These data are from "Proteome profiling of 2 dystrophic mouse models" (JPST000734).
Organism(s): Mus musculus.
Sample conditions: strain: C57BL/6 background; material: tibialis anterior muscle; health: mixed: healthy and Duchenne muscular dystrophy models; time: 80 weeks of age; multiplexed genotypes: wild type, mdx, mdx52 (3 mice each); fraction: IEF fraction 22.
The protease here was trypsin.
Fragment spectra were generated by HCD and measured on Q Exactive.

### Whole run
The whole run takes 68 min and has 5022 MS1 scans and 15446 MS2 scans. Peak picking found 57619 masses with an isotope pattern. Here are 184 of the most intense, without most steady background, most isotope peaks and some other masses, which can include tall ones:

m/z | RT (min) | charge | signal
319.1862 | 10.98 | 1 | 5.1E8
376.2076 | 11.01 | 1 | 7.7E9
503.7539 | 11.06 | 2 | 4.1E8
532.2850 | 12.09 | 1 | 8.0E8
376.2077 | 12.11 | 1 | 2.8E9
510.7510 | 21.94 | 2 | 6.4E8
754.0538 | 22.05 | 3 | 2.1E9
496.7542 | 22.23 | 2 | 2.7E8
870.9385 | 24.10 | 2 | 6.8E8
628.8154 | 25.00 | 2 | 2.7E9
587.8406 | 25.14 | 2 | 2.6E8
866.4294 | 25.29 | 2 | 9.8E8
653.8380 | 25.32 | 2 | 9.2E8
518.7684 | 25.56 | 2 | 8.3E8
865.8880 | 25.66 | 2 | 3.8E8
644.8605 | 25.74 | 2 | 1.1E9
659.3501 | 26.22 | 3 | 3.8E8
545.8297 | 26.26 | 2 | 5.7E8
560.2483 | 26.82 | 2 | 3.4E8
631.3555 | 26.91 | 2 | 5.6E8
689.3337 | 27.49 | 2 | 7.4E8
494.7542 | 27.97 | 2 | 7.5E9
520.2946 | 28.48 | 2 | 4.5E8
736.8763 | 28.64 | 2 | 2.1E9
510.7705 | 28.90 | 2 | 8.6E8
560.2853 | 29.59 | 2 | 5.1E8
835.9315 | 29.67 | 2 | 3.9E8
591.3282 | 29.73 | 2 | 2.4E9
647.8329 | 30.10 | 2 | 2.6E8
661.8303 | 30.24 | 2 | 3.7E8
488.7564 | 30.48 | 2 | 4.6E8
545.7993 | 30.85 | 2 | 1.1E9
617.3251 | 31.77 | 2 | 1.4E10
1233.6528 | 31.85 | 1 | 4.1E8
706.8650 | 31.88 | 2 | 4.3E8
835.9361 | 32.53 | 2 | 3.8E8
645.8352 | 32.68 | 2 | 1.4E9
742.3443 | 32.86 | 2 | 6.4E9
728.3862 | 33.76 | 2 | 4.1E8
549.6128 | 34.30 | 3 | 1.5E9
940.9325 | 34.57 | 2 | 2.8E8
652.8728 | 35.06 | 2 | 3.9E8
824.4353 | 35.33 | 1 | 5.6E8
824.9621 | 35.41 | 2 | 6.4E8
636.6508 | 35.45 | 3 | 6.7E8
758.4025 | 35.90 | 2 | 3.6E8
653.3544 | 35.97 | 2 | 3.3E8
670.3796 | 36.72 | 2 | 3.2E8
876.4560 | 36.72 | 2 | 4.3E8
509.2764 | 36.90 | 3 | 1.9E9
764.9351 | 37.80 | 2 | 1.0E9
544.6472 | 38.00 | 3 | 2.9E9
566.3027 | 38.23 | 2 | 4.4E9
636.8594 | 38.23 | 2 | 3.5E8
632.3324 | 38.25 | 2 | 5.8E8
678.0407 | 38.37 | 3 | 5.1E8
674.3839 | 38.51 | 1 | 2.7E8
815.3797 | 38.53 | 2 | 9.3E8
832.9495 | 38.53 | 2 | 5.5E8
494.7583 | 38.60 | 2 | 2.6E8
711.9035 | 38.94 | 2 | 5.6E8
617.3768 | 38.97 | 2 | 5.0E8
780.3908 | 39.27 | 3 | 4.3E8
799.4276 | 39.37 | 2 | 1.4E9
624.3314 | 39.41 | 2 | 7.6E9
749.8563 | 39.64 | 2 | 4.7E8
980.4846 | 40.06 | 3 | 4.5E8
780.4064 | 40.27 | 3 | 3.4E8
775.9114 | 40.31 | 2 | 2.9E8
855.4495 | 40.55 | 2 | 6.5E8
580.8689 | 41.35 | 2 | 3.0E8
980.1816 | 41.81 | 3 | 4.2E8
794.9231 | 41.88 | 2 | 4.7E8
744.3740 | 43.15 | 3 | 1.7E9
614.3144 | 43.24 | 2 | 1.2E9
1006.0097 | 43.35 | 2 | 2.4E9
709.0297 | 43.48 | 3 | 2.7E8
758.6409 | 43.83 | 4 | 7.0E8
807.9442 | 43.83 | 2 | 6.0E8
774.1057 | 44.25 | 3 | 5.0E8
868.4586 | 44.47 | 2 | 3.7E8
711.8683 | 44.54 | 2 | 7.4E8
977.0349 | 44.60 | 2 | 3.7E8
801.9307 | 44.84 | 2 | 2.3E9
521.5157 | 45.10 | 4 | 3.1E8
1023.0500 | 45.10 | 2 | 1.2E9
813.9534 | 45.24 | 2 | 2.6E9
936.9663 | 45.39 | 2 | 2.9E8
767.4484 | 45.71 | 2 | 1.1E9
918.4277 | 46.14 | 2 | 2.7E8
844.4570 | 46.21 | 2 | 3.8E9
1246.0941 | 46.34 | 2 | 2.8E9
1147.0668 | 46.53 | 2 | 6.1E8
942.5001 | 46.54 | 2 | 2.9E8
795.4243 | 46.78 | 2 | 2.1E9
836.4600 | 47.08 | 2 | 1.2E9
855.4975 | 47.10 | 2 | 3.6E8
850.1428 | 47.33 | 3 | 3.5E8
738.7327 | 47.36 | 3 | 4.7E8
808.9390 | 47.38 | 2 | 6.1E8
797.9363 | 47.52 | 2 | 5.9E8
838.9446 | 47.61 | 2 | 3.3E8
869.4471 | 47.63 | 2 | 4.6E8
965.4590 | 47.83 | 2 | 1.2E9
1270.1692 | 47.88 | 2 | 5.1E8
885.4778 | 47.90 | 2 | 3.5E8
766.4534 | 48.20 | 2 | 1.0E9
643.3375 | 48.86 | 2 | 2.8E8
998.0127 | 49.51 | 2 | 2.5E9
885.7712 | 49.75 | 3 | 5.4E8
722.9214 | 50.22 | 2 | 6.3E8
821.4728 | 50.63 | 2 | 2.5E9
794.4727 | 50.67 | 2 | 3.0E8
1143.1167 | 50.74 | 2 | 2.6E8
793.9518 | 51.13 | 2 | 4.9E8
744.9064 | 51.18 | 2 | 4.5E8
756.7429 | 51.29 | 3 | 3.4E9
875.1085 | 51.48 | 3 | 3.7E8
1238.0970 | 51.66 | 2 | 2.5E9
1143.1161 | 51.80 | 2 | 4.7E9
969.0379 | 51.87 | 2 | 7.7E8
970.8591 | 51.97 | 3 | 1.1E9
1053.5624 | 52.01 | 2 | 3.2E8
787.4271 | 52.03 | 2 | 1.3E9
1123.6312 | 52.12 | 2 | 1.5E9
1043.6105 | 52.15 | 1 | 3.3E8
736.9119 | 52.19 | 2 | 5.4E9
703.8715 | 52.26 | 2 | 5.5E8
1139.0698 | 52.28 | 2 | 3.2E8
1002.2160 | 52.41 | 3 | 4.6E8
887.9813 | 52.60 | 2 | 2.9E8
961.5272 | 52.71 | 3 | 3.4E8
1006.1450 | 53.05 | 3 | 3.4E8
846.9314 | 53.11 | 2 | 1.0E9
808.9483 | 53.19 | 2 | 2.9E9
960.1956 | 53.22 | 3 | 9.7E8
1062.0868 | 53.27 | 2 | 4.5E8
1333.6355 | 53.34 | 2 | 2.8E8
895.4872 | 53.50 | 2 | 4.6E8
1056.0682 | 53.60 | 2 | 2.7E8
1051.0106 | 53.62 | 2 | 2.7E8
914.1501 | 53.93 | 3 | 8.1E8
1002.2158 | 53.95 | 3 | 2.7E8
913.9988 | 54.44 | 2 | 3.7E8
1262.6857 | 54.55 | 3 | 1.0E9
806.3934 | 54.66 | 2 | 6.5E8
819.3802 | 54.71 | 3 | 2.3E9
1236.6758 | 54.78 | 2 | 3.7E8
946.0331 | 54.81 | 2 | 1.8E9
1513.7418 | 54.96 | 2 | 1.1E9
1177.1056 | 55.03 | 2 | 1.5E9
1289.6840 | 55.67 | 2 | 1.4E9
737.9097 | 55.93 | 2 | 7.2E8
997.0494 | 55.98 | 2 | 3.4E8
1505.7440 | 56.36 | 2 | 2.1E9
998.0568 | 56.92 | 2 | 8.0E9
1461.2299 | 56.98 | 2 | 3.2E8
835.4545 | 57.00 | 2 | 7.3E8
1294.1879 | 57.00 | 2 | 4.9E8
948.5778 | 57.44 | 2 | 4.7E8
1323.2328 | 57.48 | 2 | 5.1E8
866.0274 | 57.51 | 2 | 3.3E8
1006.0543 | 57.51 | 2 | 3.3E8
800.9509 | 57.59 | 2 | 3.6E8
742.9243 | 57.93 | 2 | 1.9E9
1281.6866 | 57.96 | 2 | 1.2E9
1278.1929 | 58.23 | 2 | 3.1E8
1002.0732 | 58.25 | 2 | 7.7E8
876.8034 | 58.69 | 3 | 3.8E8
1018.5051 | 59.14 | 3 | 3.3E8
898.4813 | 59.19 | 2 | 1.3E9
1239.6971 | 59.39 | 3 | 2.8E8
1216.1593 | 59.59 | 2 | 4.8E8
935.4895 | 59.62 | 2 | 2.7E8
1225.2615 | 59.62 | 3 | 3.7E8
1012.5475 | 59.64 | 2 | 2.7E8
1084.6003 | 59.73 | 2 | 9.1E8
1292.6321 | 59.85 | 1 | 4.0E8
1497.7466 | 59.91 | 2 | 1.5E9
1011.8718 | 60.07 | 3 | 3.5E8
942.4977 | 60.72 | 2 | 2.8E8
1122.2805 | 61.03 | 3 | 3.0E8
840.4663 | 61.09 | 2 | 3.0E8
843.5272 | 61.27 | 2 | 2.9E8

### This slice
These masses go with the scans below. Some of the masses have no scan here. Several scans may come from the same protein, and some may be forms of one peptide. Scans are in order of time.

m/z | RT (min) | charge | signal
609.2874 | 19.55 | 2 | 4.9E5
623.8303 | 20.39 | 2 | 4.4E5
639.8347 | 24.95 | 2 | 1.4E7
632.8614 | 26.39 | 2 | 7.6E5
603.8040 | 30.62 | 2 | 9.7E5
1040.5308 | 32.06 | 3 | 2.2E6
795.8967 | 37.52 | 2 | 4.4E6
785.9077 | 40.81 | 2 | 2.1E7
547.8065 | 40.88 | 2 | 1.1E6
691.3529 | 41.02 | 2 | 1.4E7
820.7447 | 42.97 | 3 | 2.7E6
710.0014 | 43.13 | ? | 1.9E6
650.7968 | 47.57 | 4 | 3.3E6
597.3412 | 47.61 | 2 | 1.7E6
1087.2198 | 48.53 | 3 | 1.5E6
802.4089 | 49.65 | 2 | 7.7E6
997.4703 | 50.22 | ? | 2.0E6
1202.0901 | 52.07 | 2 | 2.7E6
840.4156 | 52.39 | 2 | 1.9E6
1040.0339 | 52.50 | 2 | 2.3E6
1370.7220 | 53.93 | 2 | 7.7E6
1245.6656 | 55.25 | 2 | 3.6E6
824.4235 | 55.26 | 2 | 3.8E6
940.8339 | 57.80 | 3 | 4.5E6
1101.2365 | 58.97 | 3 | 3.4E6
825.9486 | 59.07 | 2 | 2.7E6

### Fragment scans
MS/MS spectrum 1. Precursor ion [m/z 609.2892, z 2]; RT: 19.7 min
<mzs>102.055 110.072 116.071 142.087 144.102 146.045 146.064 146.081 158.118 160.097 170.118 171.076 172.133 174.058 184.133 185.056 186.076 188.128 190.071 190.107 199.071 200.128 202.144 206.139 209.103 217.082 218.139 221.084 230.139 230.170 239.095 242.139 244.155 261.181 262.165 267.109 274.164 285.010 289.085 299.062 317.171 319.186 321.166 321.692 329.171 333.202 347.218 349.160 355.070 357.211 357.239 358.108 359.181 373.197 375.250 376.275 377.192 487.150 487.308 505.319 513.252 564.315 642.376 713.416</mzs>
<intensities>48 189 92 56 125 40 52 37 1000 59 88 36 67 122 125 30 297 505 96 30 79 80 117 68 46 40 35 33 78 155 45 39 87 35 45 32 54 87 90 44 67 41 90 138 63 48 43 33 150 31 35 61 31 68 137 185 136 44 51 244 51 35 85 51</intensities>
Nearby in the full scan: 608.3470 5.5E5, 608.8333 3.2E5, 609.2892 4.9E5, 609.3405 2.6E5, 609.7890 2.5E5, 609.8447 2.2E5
Annotation: y1 (376.275) | y2 (505.319) | y3 (642.376) | y4 (713.416) | y4^2 (357.211) | b1 (174.058) | b2 (289.085) | y2-H2O (487.308) | b3-H2O (358.108) | b4-H2O (487.150) | a1 (146.064) | immonium E (102.055) | immonium H (110.072) | tag ion (230.170)
Best hit: [+42.0106]-MDSEAHEK[+229.1629] [very strong]

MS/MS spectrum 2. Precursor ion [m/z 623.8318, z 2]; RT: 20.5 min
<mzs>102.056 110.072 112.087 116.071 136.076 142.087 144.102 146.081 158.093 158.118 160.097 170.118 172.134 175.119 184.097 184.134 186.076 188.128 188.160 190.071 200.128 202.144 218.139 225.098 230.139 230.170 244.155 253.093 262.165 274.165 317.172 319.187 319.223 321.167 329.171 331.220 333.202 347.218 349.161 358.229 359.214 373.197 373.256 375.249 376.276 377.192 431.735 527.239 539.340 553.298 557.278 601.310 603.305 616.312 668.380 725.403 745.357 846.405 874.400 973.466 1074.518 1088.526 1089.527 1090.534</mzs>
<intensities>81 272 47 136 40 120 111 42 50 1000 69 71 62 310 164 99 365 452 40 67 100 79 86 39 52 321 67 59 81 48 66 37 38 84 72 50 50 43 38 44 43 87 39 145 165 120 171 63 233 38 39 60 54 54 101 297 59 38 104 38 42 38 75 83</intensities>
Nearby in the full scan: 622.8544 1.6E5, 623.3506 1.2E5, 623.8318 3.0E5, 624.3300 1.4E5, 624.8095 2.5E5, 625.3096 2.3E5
Annotation: y1 (175.119) | y3 (373.256) | b1 (358.229) | b3 (616.312) | b4 (745.357) | b5 (874.400) | b6 (973.466) | y1-NH3 (158.093) | a5 (846.405) | immonium E (102.056) | immonium R-NH3 (112.087) | tag ion (230.170)
Best hit: [+229.1629]-QEEEEVVR [strong]

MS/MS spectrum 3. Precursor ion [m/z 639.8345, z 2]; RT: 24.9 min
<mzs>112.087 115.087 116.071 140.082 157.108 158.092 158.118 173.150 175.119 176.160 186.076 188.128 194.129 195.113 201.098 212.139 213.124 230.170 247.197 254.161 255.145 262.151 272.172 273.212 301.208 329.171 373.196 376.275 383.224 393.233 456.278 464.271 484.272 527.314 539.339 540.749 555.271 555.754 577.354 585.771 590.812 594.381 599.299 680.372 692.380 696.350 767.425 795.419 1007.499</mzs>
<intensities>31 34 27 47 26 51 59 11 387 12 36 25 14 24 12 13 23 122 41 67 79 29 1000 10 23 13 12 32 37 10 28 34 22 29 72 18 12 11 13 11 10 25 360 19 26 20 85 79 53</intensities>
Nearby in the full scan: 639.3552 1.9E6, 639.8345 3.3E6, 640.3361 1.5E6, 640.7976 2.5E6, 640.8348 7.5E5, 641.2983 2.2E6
Annotation: y1 (175.119) | y2 (272.172) | y6 (680.372) | b1 (383.224) | b2 (484.272) | b3 (599.299) | b4 (696.350) | b5 (795.419) | b7 (1007.499) | y1-H2O (157.108) | y1-NH3 (158.092) | y2-H2O (254.161) | y2-NH3 (255.145) | a2 (456.278) | a5 (767.425) | immonium R-NH3 (112.087) | tag ion (230.170)
Best hit: [+229.1629]-H[+15.9949]TDPVPDPR [strong]

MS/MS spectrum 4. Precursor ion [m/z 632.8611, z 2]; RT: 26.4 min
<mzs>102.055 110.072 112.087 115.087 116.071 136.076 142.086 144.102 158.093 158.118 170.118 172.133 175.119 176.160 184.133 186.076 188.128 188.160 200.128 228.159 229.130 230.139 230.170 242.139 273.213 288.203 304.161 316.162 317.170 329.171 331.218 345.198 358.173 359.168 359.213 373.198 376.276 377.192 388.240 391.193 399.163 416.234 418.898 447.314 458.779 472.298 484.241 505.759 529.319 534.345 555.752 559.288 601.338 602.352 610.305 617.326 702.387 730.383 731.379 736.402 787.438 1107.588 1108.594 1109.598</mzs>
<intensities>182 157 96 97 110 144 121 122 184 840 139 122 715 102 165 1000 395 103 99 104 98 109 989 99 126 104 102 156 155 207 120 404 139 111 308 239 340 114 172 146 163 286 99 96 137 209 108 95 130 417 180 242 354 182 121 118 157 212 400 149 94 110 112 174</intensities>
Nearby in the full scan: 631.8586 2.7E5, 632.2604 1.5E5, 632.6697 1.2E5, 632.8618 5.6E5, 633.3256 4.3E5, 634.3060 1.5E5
Annotation: y1 (376.276) | y2 (447.314) | y3 (534.345) | y5 (736.402) | b1 (345.198) | b2 (416.234) | b3 (529.319) | b5 (731.379) | a2 (388.240) | tag ion (230.170)
Best hit: [+229.1629]-DALSDSAK[+229.1629] [very strong]

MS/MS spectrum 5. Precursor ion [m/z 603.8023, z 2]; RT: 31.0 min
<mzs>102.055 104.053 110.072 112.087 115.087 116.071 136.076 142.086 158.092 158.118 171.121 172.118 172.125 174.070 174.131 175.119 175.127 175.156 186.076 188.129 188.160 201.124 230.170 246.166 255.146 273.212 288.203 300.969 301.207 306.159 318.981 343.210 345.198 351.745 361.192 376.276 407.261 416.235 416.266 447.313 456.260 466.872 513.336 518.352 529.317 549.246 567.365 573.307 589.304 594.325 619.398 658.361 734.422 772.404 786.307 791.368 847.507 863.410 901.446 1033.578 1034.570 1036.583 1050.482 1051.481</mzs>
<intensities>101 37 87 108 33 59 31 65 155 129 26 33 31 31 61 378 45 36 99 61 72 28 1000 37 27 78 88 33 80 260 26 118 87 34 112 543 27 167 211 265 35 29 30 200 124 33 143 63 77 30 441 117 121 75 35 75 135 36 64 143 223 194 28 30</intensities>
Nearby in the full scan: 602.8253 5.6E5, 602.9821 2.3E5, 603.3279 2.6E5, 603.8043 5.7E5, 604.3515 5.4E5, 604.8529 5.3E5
Annotation: y1 (175.119) | y2 (306.159) | y4 (549.246) | y6 (791.368) | b1 (301.207) | b2 (416.235) | b3 (529.317) | b4 (658.361) | b5 (772.404) | b6 (901.446) | y1-NH3 (158.092) | a1 (273.212) | immonium E (102.055) | immonium M (104.053) | immonium R-NH3 (112.087) | tag ion (230.170)
Best hit: [+229.1629]-ADLENEMR [very strong]

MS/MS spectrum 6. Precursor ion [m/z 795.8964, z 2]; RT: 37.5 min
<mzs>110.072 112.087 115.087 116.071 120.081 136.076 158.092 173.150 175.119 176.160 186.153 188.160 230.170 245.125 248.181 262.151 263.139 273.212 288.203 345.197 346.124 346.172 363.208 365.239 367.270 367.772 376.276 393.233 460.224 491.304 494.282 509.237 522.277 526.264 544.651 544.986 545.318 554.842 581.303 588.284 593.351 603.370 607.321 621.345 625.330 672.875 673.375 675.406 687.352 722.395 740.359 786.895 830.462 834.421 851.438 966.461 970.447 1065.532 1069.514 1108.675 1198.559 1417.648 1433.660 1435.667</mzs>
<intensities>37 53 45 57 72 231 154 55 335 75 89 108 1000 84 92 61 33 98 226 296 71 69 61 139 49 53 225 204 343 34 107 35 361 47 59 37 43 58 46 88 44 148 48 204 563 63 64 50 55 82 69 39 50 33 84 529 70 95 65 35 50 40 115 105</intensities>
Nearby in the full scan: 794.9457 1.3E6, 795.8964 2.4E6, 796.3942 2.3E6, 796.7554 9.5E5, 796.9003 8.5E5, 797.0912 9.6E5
Annotation: y1 (175.119) | y2 (262.151) | y4 (526.264) | y5 (625.330) | y6 (740.359) | y8 (970.447) | y9 (1069.514) | y10 (1198.559) | b1 (393.233) | b2 (522.277) | b3 (621.345) | b4 (722.395) | b5 (851.438) | b6 (966.461) | b7 (1065.532) | y1-NH3 (158.092) | y2-NH3 (245.125) | y3-NH3 (346.172) | y4-NH3 (509.237) | y5-H2O (607.321) | a1 (365.239) | a2 (494.282) | a3 (593.351) | p-H2O^2 (786.895) | internal VY (263.139) | internal TED (346.124) | immonium R-NH3 (112.087) | immonium Y (136.076) | tag ion (230.170)
Best hit: [+229.1629]-YEVTEDVYTSR [very strong]

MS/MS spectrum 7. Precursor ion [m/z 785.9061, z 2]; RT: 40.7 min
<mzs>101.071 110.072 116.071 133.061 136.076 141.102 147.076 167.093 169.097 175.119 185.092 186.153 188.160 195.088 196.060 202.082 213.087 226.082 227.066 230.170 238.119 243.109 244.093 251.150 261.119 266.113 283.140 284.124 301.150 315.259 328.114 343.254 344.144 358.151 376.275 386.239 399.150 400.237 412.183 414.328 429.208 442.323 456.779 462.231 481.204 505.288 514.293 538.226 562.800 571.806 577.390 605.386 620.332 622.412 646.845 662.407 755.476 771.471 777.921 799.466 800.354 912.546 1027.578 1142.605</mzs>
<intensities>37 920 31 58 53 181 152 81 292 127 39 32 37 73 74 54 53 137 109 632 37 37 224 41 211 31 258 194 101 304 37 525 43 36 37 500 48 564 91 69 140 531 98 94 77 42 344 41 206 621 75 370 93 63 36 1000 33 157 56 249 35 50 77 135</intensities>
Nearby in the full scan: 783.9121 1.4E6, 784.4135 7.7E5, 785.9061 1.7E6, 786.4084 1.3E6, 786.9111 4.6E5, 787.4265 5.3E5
Annotation: y1 (147.076) | y2 (261.119) | y4 (429.208) | b1 (343.254) | b2 (442.323) | b3 (605.386) | b4 (662.407) | b5 (799.466) | b6 (912.546) | b6^2 (456.779) | b7 (1027.578) | b7^2 (514.293) | b8 (1142.605) | b8^2 (571.806) | b9^2 (620.332) | y2-H2O (243.109) | y2-NH3 (244.093) | y4-NH3 (412.183) | b7-H2O^2 (505.288) | b8-H2O^2 (562.800) | b10-H2O^2 (646.845) | a1 (315.259) | a2 (414.328) | a3 (577.390) | a5 (771.471) | internal PA-CO (141.102) | internal GH-CO (167.093) | internal PA (169.097) | internal DP-CO (185.092) | internal GH (195.088) | internal DP (213.087) | internal HL (251.150) | internal PAN (283.140) | internal DPA (284.124) | internal DDP (328.114) | internal LDD (344.144) | internal YGH (358.151) | internal DDPA (399.150) | internal HLDD (481.204) | immonium Q (101.071) | immonium H (110.072) | immonium Y (136.076) | tag ion (230.170)
Best hit: [+229.1629]-IVYGHLDDPANQ [very strong]

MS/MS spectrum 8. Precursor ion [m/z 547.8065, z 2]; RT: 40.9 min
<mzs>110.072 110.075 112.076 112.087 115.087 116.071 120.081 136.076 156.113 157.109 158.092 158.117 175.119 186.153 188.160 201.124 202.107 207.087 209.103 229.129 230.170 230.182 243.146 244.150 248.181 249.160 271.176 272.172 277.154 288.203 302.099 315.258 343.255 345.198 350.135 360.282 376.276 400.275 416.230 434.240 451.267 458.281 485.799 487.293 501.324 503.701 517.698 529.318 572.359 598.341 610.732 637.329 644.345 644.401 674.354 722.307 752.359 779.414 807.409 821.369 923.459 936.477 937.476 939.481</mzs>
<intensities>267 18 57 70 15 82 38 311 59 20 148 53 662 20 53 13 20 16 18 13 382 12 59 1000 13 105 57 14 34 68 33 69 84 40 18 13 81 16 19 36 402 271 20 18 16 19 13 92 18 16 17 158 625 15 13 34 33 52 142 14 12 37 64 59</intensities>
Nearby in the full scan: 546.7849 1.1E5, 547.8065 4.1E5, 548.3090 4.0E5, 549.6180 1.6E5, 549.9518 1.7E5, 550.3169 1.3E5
Annotation: y1 (175.119) | y2 (288.203) | y3 (451.267) | y5 (637.329) | y6 (752.359) | b1 (343.255) | b2 (458.281) | b3 (529.318) | b4 (644.345) | b5 (807.409) | y1-H2O (157.109) | y1-NH3 (158.092) | y2-NH3 (271.176) | y3-NH3 (434.240) | a1 (315.258) | a3 (501.324) | a5 (779.414) | internal YL-CO (249.160) | internal YL (277.154) | internal DAD (302.099) | internal ADY (350.135) | immonium R-NH3 (112.087) | immonium Y (136.076) | tag ion (230.170)
Best hit: [+229.1629]-LDADYLR [very strong]

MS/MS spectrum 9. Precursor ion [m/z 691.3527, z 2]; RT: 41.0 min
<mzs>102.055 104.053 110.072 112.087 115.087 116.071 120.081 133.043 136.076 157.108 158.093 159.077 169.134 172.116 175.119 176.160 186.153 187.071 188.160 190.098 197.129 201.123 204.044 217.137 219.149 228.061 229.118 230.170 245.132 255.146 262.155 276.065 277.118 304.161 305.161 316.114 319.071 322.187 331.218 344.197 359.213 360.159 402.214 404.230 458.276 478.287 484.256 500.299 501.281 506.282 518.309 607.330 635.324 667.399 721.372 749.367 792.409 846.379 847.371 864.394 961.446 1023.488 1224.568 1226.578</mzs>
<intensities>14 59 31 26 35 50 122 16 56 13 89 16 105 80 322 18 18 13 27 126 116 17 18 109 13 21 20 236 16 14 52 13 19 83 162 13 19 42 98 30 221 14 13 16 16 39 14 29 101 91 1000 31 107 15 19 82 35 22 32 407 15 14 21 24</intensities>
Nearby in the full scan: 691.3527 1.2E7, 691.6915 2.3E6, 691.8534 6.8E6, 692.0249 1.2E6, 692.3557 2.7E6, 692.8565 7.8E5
Annotation: y1 (175.119) | y2 (322.187) | y4 (518.309) | y8 (1023.488) | b1 (359.213) | b2 (506.282) | b3 (635.324) | b4 (749.367) | b5 (864.394) | b6 (961.446) | y1-H2O (157.108) | y1-NH3 (158.093) | y2-NH3 (305.161) | y3-NH3 (404.230) | y4-H2O (500.299) | y4-NH3 (501.281) | b5-H2O (846.379) | b5-NH3 (847.371) | a1 (331.218) | a2 (478.287) | a3 (607.330) | a4 (721.372) | internal PV-CO (169.134) | internal PV (197.129) | internal FE (277.118) | internal PVF (344.197) | immonium E (102.055) | immonium R-NH3 (112.087) | immonium F (120.081) | tag ion (230.170)
Best hit: [+229.1629]-EFENDPVFR [very strong]

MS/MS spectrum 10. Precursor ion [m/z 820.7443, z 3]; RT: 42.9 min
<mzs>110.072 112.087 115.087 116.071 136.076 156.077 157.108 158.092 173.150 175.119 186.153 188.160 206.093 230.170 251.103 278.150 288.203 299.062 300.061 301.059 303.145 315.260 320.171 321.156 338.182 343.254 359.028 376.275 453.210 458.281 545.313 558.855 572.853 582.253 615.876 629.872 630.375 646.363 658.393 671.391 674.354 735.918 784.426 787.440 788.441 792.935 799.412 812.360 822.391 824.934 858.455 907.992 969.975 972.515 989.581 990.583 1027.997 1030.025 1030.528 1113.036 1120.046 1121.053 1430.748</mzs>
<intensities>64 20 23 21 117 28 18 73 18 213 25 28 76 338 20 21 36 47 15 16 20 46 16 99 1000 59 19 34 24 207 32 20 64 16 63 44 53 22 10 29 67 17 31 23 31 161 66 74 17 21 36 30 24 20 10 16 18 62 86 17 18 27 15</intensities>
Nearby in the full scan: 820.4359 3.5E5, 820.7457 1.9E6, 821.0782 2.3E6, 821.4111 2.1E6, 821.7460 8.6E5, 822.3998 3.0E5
Annotation: y1 (175.119) | y2 (338.182) | y3 (453.210) | y4 (582.253) | y6 (812.360) | b1 (343.254) | b2 (458.281) | b3 (545.313) | b4 (674.354) | b5 (787.440) | b6^2 (572.853) | b7^2 (629.872) | b10^2 (824.934) | y1-H2O (157.108) | y1-NH3 (158.092) | y2-H2O (320.171) | y2-NH3 (321.156) | a1 (315.260) | a4 (646.363) | p-CH4SO^3 (799.412) | immonium R-NH3 (112.087) | immonium Y (136.076) | tag ion (230.170) | b7^2 13C (630.375)
Best hit: [+229.1629]-LDSELK[+229.1629]NM[+15.9949]QDMVEDYR [very strong]

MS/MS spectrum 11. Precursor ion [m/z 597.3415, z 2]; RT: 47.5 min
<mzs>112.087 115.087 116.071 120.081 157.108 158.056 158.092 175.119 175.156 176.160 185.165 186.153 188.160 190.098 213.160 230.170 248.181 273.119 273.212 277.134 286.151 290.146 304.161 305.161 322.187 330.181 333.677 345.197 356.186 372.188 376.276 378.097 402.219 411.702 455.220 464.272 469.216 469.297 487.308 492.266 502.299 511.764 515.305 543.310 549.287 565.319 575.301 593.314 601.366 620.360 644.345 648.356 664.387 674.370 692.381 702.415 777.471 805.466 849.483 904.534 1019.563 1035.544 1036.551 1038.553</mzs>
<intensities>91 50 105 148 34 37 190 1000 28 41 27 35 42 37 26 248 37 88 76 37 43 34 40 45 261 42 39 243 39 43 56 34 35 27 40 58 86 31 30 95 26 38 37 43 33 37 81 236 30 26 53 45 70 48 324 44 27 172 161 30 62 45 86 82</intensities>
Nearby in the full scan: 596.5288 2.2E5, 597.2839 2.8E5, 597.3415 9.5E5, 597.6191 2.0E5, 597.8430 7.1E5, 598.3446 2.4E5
Annotation: y1 (175.119) | y2 (290.146) | y4 (502.299) | y5 (601.366) | y6 (702.415) | y7 (849.483) | b1 (345.197) | b2 (492.266) | b3 (593.314) | b4 (692.381) | b5 (805.466) | b6 (904.534) | b7 (1019.563) | y1-H2O (157.108) | y1-NH3 (158.092) | y2-NH3 (273.119) | y3-NH3 (372.188) | b3-H2O (575.301) | b4-H2O (674.370) | a2 (464.272) | a3 (565.319) | a4 (664.387) | a5 (777.471) | internal VL-CO (185.165) | internal VL (213.160) | immonium R-NH3 (112.087) | immonium F (120.081) | tag ion (230.170)
Best hit: [+229.1629]-DFTVLVDR [very strong]

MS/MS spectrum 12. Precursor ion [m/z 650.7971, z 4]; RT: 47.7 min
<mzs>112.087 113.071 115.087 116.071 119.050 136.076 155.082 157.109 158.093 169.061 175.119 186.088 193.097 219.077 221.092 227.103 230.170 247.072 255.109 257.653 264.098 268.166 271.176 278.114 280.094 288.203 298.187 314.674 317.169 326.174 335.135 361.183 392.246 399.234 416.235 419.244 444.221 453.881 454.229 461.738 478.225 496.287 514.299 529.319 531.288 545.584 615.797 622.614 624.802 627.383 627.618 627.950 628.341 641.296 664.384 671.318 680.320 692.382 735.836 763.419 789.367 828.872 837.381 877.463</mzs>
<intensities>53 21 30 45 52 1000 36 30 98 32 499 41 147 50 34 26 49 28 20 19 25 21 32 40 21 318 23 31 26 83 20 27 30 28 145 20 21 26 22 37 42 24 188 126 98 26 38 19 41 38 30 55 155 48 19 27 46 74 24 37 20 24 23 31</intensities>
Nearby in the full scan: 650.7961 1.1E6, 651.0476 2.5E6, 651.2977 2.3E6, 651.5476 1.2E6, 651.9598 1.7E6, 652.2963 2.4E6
Annotation: no assignments
Best hit: unidentified

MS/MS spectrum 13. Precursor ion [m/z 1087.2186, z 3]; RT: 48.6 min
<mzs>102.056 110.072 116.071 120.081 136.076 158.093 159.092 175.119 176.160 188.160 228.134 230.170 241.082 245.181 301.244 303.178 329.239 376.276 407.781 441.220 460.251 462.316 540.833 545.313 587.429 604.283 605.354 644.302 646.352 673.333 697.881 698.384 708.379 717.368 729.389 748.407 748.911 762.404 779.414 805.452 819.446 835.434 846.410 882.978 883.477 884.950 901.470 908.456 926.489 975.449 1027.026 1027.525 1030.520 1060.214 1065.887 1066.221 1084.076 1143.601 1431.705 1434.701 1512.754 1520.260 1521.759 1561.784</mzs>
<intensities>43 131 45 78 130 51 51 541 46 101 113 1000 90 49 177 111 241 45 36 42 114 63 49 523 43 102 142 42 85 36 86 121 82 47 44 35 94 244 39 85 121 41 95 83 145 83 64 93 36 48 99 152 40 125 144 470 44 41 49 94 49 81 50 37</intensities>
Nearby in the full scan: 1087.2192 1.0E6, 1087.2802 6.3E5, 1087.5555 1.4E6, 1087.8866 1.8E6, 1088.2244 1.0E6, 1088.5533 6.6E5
Annotation: y1 (175.119) | y4 (460.251) | y6 (646.352) | b1 (329.239) | b3 (545.313) | b4 (708.379) | b5 (779.414) | b6 (908.456) | b8^2 (697.881) | b9^2 (762.404) | b11^2 (882.978) | b12^2 (926.489) | b14^2 (1027.026) | y1-NH3 (158.093) | y7-CH4SO (729.389) | y8-H2O (846.410) | y9-CH4SO (901.470) | y10-CH4SO (1030.520) | y11-CH4SO (1143.601) | y14-CH4SO (1431.705) | a1 (301.244) | p-CH4SO^3 (1065.887) | immonium E (102.056) | immonium Y (136.076) | tag ion (230.170) | b8^2 13C (698.384) | b11^2 13C (883.477) | b14^2 13C (1027.525) | p-CH4SO^3 13C (1066.221)
Best hit: [+229.1629]-VTDYAEEK[+229.1629]EIQSSNLETAM[+15.9949]SVIGDR [very strong]

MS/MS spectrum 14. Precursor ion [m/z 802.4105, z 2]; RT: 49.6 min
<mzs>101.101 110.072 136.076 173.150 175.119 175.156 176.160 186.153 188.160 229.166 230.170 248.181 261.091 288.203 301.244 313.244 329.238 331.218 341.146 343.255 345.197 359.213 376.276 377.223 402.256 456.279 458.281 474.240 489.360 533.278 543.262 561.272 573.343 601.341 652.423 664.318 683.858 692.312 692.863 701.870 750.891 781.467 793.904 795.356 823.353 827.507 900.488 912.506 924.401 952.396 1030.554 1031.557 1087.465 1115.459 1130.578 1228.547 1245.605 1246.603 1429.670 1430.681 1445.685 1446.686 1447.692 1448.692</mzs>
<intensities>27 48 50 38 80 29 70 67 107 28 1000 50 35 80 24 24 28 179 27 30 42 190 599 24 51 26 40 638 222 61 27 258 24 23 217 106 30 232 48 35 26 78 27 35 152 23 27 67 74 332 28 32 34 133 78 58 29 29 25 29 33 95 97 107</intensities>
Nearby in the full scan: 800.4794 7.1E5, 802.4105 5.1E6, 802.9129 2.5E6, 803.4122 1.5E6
Annotation: y1 (376.276) | y2 (489.360) | y3 (652.423) | y4 (781.467) | y5 (912.506) | y7 (1130.578) | y8 (1245.605) | b1 (359.213) | b2 (474.240) | b3 (561.272) | b4 (692.312) | b5 (823.353) | b6 (952.396) | b7 (1115.459) | b8 (1228.547) | b3-H2O (543.262) | a1 (331.218) | a3 (533.278) | a4 (664.318) | a5 (795.356) | a6 (924.401) | a7 (1087.465) | internal ME (261.091) | immonium Y (136.076) | tag ion (230.170) | y8 13C (1246.603)
Best hit: [+229.1629]-EDSMMEYLK[+229.1629] [very strong]

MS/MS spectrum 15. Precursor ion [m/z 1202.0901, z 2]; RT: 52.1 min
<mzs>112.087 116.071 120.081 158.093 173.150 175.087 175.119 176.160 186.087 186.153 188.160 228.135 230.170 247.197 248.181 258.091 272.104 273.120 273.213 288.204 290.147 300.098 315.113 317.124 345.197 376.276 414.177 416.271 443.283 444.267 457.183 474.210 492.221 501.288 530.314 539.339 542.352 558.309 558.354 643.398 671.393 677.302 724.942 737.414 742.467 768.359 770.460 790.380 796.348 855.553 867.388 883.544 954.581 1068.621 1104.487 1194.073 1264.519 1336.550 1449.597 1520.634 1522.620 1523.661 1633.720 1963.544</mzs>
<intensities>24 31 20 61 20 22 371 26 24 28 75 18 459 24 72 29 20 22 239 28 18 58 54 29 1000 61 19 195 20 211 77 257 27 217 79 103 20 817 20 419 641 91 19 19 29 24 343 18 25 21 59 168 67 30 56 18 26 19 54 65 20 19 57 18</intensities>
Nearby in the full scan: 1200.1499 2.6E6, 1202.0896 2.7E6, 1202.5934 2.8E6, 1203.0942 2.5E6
Annotation: y1 (175.119) | y2 (290.147) | y3 (492.221) | y5 (677.302) | y6 (790.380) | y9 (1104.487) | y10 (1264.519) | y12 (1449.597) | y13 (1520.634) | y14 (1633.720) | b1 (345.197) | b2 (444.267) | b3 (501.288) | b4 (558.309) | b5 (671.393) | b6 (770.460) | b7 (883.544) | b8 (954.581) | b9 (1068.621) | y1-NH3 (158.093) | y2-NH3 (273.120) | y3-H2O (474.210) | a2 (416.271) | a4 (530.314) | a5 (643.398) | a6 (742.467) | a7 (855.553) | internal AN (186.087) | internal GGI (228.135) | internal PC[+57.0215] (258.091) | internal C[+57.0215]GP (315.113) | immonium R-NH3 (112.087) | tag ion (230.170)
Best hit: [+229.1629]-DVGGIVLANAC[+57.0215]GPC[+57.0215]IGQW[+15.9949]DR [strong]

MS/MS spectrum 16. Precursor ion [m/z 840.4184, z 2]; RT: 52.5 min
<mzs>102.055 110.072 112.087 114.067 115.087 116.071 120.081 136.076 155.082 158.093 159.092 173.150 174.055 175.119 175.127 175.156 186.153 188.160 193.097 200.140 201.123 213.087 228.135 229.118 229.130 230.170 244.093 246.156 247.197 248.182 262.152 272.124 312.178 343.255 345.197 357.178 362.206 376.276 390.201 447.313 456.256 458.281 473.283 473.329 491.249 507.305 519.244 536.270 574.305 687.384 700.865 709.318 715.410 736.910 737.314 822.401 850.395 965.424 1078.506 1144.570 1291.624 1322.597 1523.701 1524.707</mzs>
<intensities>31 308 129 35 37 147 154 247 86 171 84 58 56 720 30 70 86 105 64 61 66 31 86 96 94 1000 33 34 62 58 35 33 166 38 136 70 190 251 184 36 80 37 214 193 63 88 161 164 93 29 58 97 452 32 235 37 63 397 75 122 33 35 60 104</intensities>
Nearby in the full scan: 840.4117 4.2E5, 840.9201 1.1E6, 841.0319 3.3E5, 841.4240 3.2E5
Annotation: y1 (175.119) | y2 (246.156) | y4 (473.283) | y6 (715.410) | b1 (390.201) | b2 (519.244) | b3 (737.314) | b4 (850.395) | b5 (965.424) | b6 (1078.506) | y1-NH3 (158.093) | y2-NH3 (229.130) | y4-NH3 (456.256) | y9-NH3 (1144.570) | a1 (362.206) | a2 (491.249) | a3 (709.318) | a4 (822.401) | internal NL-CO (200.140) | internal ID-CO (201.123) | internal NL (228.135) | internal ID (229.118) | internal EN (244.093) | internal LEN (357.178) | immonium E (102.055) | immonium R-NH3 (112.087) | immonium W (159.092) | tag ion (230.170)
Best hit: [+229.1629]-C[+57.0215]EW[+31.9898]IDLENLAR [strong]

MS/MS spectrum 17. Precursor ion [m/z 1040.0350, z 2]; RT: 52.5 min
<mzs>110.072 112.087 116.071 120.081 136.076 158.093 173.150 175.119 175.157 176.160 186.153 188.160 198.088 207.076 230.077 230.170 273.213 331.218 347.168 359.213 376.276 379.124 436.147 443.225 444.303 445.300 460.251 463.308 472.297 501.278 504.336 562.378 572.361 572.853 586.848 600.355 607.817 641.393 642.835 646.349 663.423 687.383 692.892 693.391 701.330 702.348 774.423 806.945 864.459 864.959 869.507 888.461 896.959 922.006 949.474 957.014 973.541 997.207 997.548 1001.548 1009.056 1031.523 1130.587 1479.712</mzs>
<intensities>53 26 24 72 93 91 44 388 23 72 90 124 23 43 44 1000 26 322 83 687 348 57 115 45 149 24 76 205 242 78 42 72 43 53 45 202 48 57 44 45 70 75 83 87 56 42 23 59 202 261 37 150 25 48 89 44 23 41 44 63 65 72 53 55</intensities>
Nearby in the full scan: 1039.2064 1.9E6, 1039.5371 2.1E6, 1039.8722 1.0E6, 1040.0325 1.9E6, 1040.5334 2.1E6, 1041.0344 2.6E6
Against scan 13, the neutral mass is about 1180.58 Da lighter. Recurring here: that scan's y1, y4 and y6.
Annotation: y1 (175.119) | y3 (347.168) | y4 (460.251) | y6 (646.349) | y9 (949.474) | y14 (1479.712) | b1 (359.213) | b2 (472.297) | b3 (600.355) | b4 (687.383) | b5 (774.423) | b6 (888.461) | b7 (1001.548) | b8 (1130.587) | y1-NH3 (158.093) | y4-NH3 (443.225) | a1 (331.218) | a2 (444.303) | a3 (572.361) | p-NH3^2 (1031.523) | immonium R-NH3 (112.087) | tag ion (230.170)
Best hit: [+229.1629]-EIQSSNLETAMSVIGDR [very strong]

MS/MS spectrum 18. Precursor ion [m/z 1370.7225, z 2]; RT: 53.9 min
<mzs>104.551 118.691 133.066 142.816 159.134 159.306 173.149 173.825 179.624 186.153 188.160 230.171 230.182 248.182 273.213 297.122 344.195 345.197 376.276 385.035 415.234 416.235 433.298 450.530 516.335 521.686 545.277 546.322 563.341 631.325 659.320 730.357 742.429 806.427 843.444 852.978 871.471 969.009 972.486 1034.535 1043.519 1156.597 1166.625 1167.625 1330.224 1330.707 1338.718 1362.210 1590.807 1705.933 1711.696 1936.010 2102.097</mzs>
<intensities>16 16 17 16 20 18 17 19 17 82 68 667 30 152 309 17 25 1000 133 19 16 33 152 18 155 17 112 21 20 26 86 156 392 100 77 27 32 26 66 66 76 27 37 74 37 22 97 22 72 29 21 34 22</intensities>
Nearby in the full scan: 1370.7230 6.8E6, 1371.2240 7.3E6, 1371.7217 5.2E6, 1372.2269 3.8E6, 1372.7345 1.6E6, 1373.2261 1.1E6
Annotation: y1 (376.276) | y2 (433.298) | y5 (806.427) | b1 (345.197) | b2 (416.235) | b3 (545.277) | b4 (659.320) | b5 (730.357) | b6 (843.444) | b7 (972.486) | b8 (1043.519) | b9 (1156.597) | y3-CH4SO (516.335) | y5-CH4SO (742.429) | y6-CH4SO (871.471) | y7-CH4SO (1034.535) | a4 (631.325) | p-CH4SO^2 (1338.718) | p-NH3^2 (1362.210) | tag ion (230.171)
Best hit: [+229.1629]-N[+0.9840]AENAIEALK[+229.1629]EYEPEM[+15.9949]GK[+229.1629] [moderate] / [+229.1629]-N[+0.9840]AENAIEALK[+229.1629]EYEP[+15.9949]EMGK[+229.1629] [very weak]
The doubt is over which residue is modified.

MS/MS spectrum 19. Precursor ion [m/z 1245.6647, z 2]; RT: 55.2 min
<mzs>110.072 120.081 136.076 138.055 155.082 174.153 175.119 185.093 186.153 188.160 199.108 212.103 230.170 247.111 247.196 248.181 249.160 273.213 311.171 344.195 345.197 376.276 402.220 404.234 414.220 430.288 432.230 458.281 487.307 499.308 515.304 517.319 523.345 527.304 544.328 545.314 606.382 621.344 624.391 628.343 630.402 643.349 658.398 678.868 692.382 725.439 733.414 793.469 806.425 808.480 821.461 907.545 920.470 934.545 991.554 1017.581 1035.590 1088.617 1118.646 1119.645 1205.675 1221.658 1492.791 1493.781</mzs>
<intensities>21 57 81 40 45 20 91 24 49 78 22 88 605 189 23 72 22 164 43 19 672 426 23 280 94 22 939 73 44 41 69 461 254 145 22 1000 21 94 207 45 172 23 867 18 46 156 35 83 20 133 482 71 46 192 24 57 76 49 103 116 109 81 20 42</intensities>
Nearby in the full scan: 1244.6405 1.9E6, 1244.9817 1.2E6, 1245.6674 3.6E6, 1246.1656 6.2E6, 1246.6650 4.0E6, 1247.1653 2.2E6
Annotation: y1 (376.276) | y2 (523.345) | y3 (624.391) | y4 (725.439) | b1 (345.197) | b2 (432.230) | b3 (545.314) | b4 (658.398) | b5 (821.461) | b6 (934.545) | b7 (1035.590) | b9 (1221.658) | y3-H2O (606.382) | y5-CH4SO (808.480) | y6-CH4SO (907.545) | y8-CH4SO (1118.646) | y9-CH4SO (1205.675) | y12-CH4SO (1492.791) | b2-H2O (414.220) | b3-H2O (527.304) | b7-H2O (1017.581) | b8-H2O (1088.617) | a2 (404.234) | a3 (517.319) | a4 (630.402) | a5 (793.469) | internal SP (185.093) | internal PN (212.103) | internal VM[+15.9949] (247.111) | internal PNV (311.171) | immonium F (120.081) | immonium Y (136.076) | tag ion (230.170) | y8-CH4SO 13C (1119.645)
Best hit: [+229.1629]-DSIIYLTADSPNVM[+15.9949]TTFK[+229.1629] [very strong]

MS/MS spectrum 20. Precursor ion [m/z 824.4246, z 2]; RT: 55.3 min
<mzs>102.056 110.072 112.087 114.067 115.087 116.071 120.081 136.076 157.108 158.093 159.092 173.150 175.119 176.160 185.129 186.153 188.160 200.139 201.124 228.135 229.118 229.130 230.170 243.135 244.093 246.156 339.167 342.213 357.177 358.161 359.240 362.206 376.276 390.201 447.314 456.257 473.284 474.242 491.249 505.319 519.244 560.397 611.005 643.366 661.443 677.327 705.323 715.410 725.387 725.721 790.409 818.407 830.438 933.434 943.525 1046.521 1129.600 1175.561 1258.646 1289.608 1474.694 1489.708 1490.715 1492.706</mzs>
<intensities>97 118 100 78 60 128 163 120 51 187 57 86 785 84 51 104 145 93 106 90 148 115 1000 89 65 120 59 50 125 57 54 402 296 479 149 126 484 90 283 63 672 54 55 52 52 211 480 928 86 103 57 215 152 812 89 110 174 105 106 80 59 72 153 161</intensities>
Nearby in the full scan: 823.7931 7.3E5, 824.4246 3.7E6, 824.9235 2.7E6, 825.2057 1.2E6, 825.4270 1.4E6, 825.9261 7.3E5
Relative to scan 16, the neutral mass is about 31.99 Da lighter. Recurring here: that scan's b1, b2, y1, y2, y4 and y6. Shifted by that mass: scan 16's b3 to 705.323, b4 to 818.407, b5 to 933.434, b6 to 1046.521.
Annotation: y1 (175.119) | y2 (246.156) | y3 (359.240) | y4 (473.284) | y6 (715.410) | y7 (830.438) | y8 (943.525) | y9 (1129.600) | y10 (1258.646) | b1 (390.201) | b2 (519.244) | b3 (705.323) | b4 (818.407) | b5 (933.434) | b6 (1046.521) | b7 (1175.561) | b8 (1289.608) | y1-H2O (157.108) | y1-NH3 (158.093) | y2-NH3 (229.130) | y3-NH3 (342.213) | y4-NH3 (456.257) | a1 (362.206) | a2 (491.249) | a3 (677.327) | a4 (790.409) | internal LA (185.129) | internal NL-CO (200.139) | internal ID-CO (201.124) | internal NL (228.135) | internal ID (229.118) | internal LE (243.135) | internal EN (244.093) | internal LEN-H2O (339.167) | internal LEN (357.177) | internal DLE (358.161) | immonium E (102.056) | immonium R-NH3 (112.087) | immonium W (159.092) | tag ion (230.170)
Best hit: [+229.1629]-C[+57.0215]EWIDLENLAR [very strong]

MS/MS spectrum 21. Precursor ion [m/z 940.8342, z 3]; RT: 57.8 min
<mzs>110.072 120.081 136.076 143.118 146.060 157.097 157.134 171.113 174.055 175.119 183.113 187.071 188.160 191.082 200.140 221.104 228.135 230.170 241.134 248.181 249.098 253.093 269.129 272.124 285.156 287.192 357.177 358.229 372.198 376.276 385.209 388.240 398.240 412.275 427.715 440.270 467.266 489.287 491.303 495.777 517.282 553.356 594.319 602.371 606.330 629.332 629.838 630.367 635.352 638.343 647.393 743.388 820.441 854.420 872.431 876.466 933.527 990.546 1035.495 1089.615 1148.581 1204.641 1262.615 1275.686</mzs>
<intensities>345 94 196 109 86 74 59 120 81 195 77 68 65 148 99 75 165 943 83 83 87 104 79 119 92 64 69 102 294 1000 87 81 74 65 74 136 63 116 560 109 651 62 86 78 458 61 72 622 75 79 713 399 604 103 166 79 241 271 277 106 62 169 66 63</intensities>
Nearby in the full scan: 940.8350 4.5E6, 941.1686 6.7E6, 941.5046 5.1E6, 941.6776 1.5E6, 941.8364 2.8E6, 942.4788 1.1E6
Annotation: y1 (376.276) | y2 (491.303) | y3 (606.330) | y4 (743.388) | y4^2 (372.198) | y5 (872.431) | y6 (1035.495) | y7 (1148.581) | y8 (1262.615) | b1 (287.192) | b2 (388.240) | b3 (517.282) | b4 (630.367) | b5 (820.441) | b6 (933.527) | b7 (990.546) | b8 (1089.615) | b9 (1204.641) | b10 (1275.686) | y5-H2O (854.420) | y5-H2O^2 (427.715) | a3 (489.287) | a4 (602.371) | internal LG-CO (143.118) | internal GV (157.097) | internal LG (171.113) | internal DA (187.071) | internal LN-CO (200.140) | internal LN (228.135) | internal HD (253.093) | internal GVD (272.124) | internal GLN (285.156) | internal DALG (357.177) | internal LGVD (385.209) | internal LGLN (398.240) | immonium H (110.072) | immonium Y (136.076) | tag ion (230.170)
Best hit: [+229.1629]-GTELW[+3.9949]LGVDALGLNIYEHDDK[+229.1629] [strong]

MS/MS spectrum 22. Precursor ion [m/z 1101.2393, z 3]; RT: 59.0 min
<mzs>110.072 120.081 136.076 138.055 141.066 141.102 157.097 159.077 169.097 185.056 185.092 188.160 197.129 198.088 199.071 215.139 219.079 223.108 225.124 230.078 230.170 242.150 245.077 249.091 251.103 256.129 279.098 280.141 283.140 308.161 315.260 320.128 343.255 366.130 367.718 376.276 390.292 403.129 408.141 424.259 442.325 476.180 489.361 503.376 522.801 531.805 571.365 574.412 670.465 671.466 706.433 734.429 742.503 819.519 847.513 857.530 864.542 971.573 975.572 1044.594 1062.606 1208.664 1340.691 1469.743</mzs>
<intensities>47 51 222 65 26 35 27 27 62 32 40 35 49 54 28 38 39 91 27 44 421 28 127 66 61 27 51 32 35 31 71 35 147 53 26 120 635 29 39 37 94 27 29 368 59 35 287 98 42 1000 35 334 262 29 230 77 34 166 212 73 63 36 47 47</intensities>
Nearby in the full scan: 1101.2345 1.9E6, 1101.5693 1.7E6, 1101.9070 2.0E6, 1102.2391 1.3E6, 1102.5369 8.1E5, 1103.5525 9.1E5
Annotation: no assignments
Best hit: not identified

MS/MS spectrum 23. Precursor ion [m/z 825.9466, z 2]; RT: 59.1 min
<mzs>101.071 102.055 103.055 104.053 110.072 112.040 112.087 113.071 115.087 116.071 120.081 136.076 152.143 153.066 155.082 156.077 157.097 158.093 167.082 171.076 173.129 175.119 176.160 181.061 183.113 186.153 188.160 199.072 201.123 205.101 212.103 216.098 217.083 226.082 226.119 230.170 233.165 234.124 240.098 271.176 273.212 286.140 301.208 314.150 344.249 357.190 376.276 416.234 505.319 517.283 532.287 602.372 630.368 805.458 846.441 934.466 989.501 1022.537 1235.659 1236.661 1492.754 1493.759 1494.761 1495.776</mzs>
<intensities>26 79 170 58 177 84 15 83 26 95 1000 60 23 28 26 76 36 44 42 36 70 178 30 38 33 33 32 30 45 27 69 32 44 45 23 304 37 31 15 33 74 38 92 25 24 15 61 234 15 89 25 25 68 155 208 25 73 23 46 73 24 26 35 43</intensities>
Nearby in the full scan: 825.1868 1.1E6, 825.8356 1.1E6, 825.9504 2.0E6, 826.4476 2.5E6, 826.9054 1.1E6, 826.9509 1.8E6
Annotation: y1 (175.119) | y6 (805.458) | y10 (1235.659) | b1 (301.208) | b2 (416.234) | b3 (517.283) | b4 (630.368) | b6 (846.441) | b7 (989.501) | y1-NH3 (158.093) | y2-NH3 (271.176) | y4-NH3 (532.287) | a1 (273.212) | a4 (602.372) | internal DT-H2O (199.072) | internal DT (217.083) | immonium R-NH3 (112.087) | immonium F (120.081) | tag ion (230.170)
Best hit: [+229.1629]-ADTLTDE[+14.0157]INFLR [strong]

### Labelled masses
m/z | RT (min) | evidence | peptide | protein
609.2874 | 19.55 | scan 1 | [+42.0106]-MDSEAHEK[+229.1629] | Slc25a51
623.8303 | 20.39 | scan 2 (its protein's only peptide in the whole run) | [+229.1629]-QEEEEVVR | Ythdf1 (rests on one peptide)
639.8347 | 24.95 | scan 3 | [+229.1629]-H[+15.9949]TDPVPDPR | Atp2a1 (or a close relative)
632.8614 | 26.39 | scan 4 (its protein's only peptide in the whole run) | [+229.1629]-DALSDSAK[+229.1629] | Golgb1 (rests on one peptide)
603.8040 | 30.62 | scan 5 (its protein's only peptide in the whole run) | [+229.1629]-ADLENEMR | Gtpbp4 (rests on one peptide)
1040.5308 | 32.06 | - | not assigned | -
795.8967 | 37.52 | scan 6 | [+229.1629]-YEVTEDVYTSR | Appl1
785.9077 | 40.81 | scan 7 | [+229.1629]-IVYGHLDDPANQ | Aco2
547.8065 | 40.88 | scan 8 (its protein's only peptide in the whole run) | [+229.1629]-LDADYLR | Arap1 (rests on one peptide)
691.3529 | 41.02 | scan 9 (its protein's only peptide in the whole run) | [+229.1629]-EFENDPVFR | Xirp2 (rests on one peptide)
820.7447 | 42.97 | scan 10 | [+229.1629]-LDSELK[+229.1629]NM[+15.9949]QDMVEDYR | KRT1 of Homo sapiens (or a close relative), a contaminant
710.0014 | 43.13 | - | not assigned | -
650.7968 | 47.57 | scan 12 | not assigned | -
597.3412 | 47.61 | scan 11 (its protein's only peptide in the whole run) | [+229.1629]-DFTVLVDR | Pex1 (rests on one peptide)
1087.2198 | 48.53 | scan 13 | [+229.1629]-VTDYAEEK[+229.1629]EIQSSNLETAM[+15.9949]SVIGDR | Hypk
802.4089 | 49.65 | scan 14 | [+229.1629]-EDSMMEYLK[+229.1629] | Rdx
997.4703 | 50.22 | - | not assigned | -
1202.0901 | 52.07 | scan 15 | [+229.1629]-DVGGIVLANAC[+57.0215]GPC[+57.0215]IGQW[+15.9949]DR | Aco2
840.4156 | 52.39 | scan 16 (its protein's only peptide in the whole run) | [+229.1629]-C[+57.0215]EW[+31.9898]IDLENLAR | Nudt6 (rests on one peptide)
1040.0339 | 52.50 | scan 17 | [+229.1629]-EIQSSNLETAMSVIGDR | Hypk
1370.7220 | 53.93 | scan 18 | [+229.1629]-N[+0.9840]AENAIEALK[+229.1629]EYEPEM[+15.9949]GK[+229.1629] (site uncertain) | Atp2a1 (or a close relative)
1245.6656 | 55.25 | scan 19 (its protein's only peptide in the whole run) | [+229.1629]-DSIIYLTADSPNVM[+15.9949]TTFK[+229.1629] | Trmt10c (rests on one peptide)
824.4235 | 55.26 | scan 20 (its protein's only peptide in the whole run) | [+229.1629]-C[+57.0215]EWIDLENLAR | Nudt6 (rests on one peptide)
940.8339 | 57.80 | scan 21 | [+229.1629]-GTELW[+3.9949]LGVDALGLNIYEHDDK[+229.1629] | Rdx
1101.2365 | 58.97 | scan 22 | not assigned | -
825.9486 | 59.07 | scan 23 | [+229.1629]-ADTLTDE[+14.0157]INFLR | KRT6A of Homo sapiens (or a close relative), a contaminant

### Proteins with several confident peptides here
- Scans 3 and 18: 2 peptides of Sarcoplasmic/endoplasmic reticulum calcium ATPase 1 (Atp2a1, Q8R429). These scans cover residues 111-128 and 190-198 of its 994 residues. Each could also come from a close relative.
- Scans 7 and 15: 2 peptides of Aconitate hydratase, mitochondrial (Aco2, Q99KI0). These scans cover residues 69-80 and 438-457 of its 780 residues.
- Scans 13 and 17: 2 peptides of Huntingtin-interacting protein K (Hypk, Q9CR41). These scans cover residues 38-62 of its 121 residues.
- Scans 14 and 21: 2 peptides of Radixin (Rdx, P26043). These scans cover residues 185-193 and 213-233 of its 583 residues.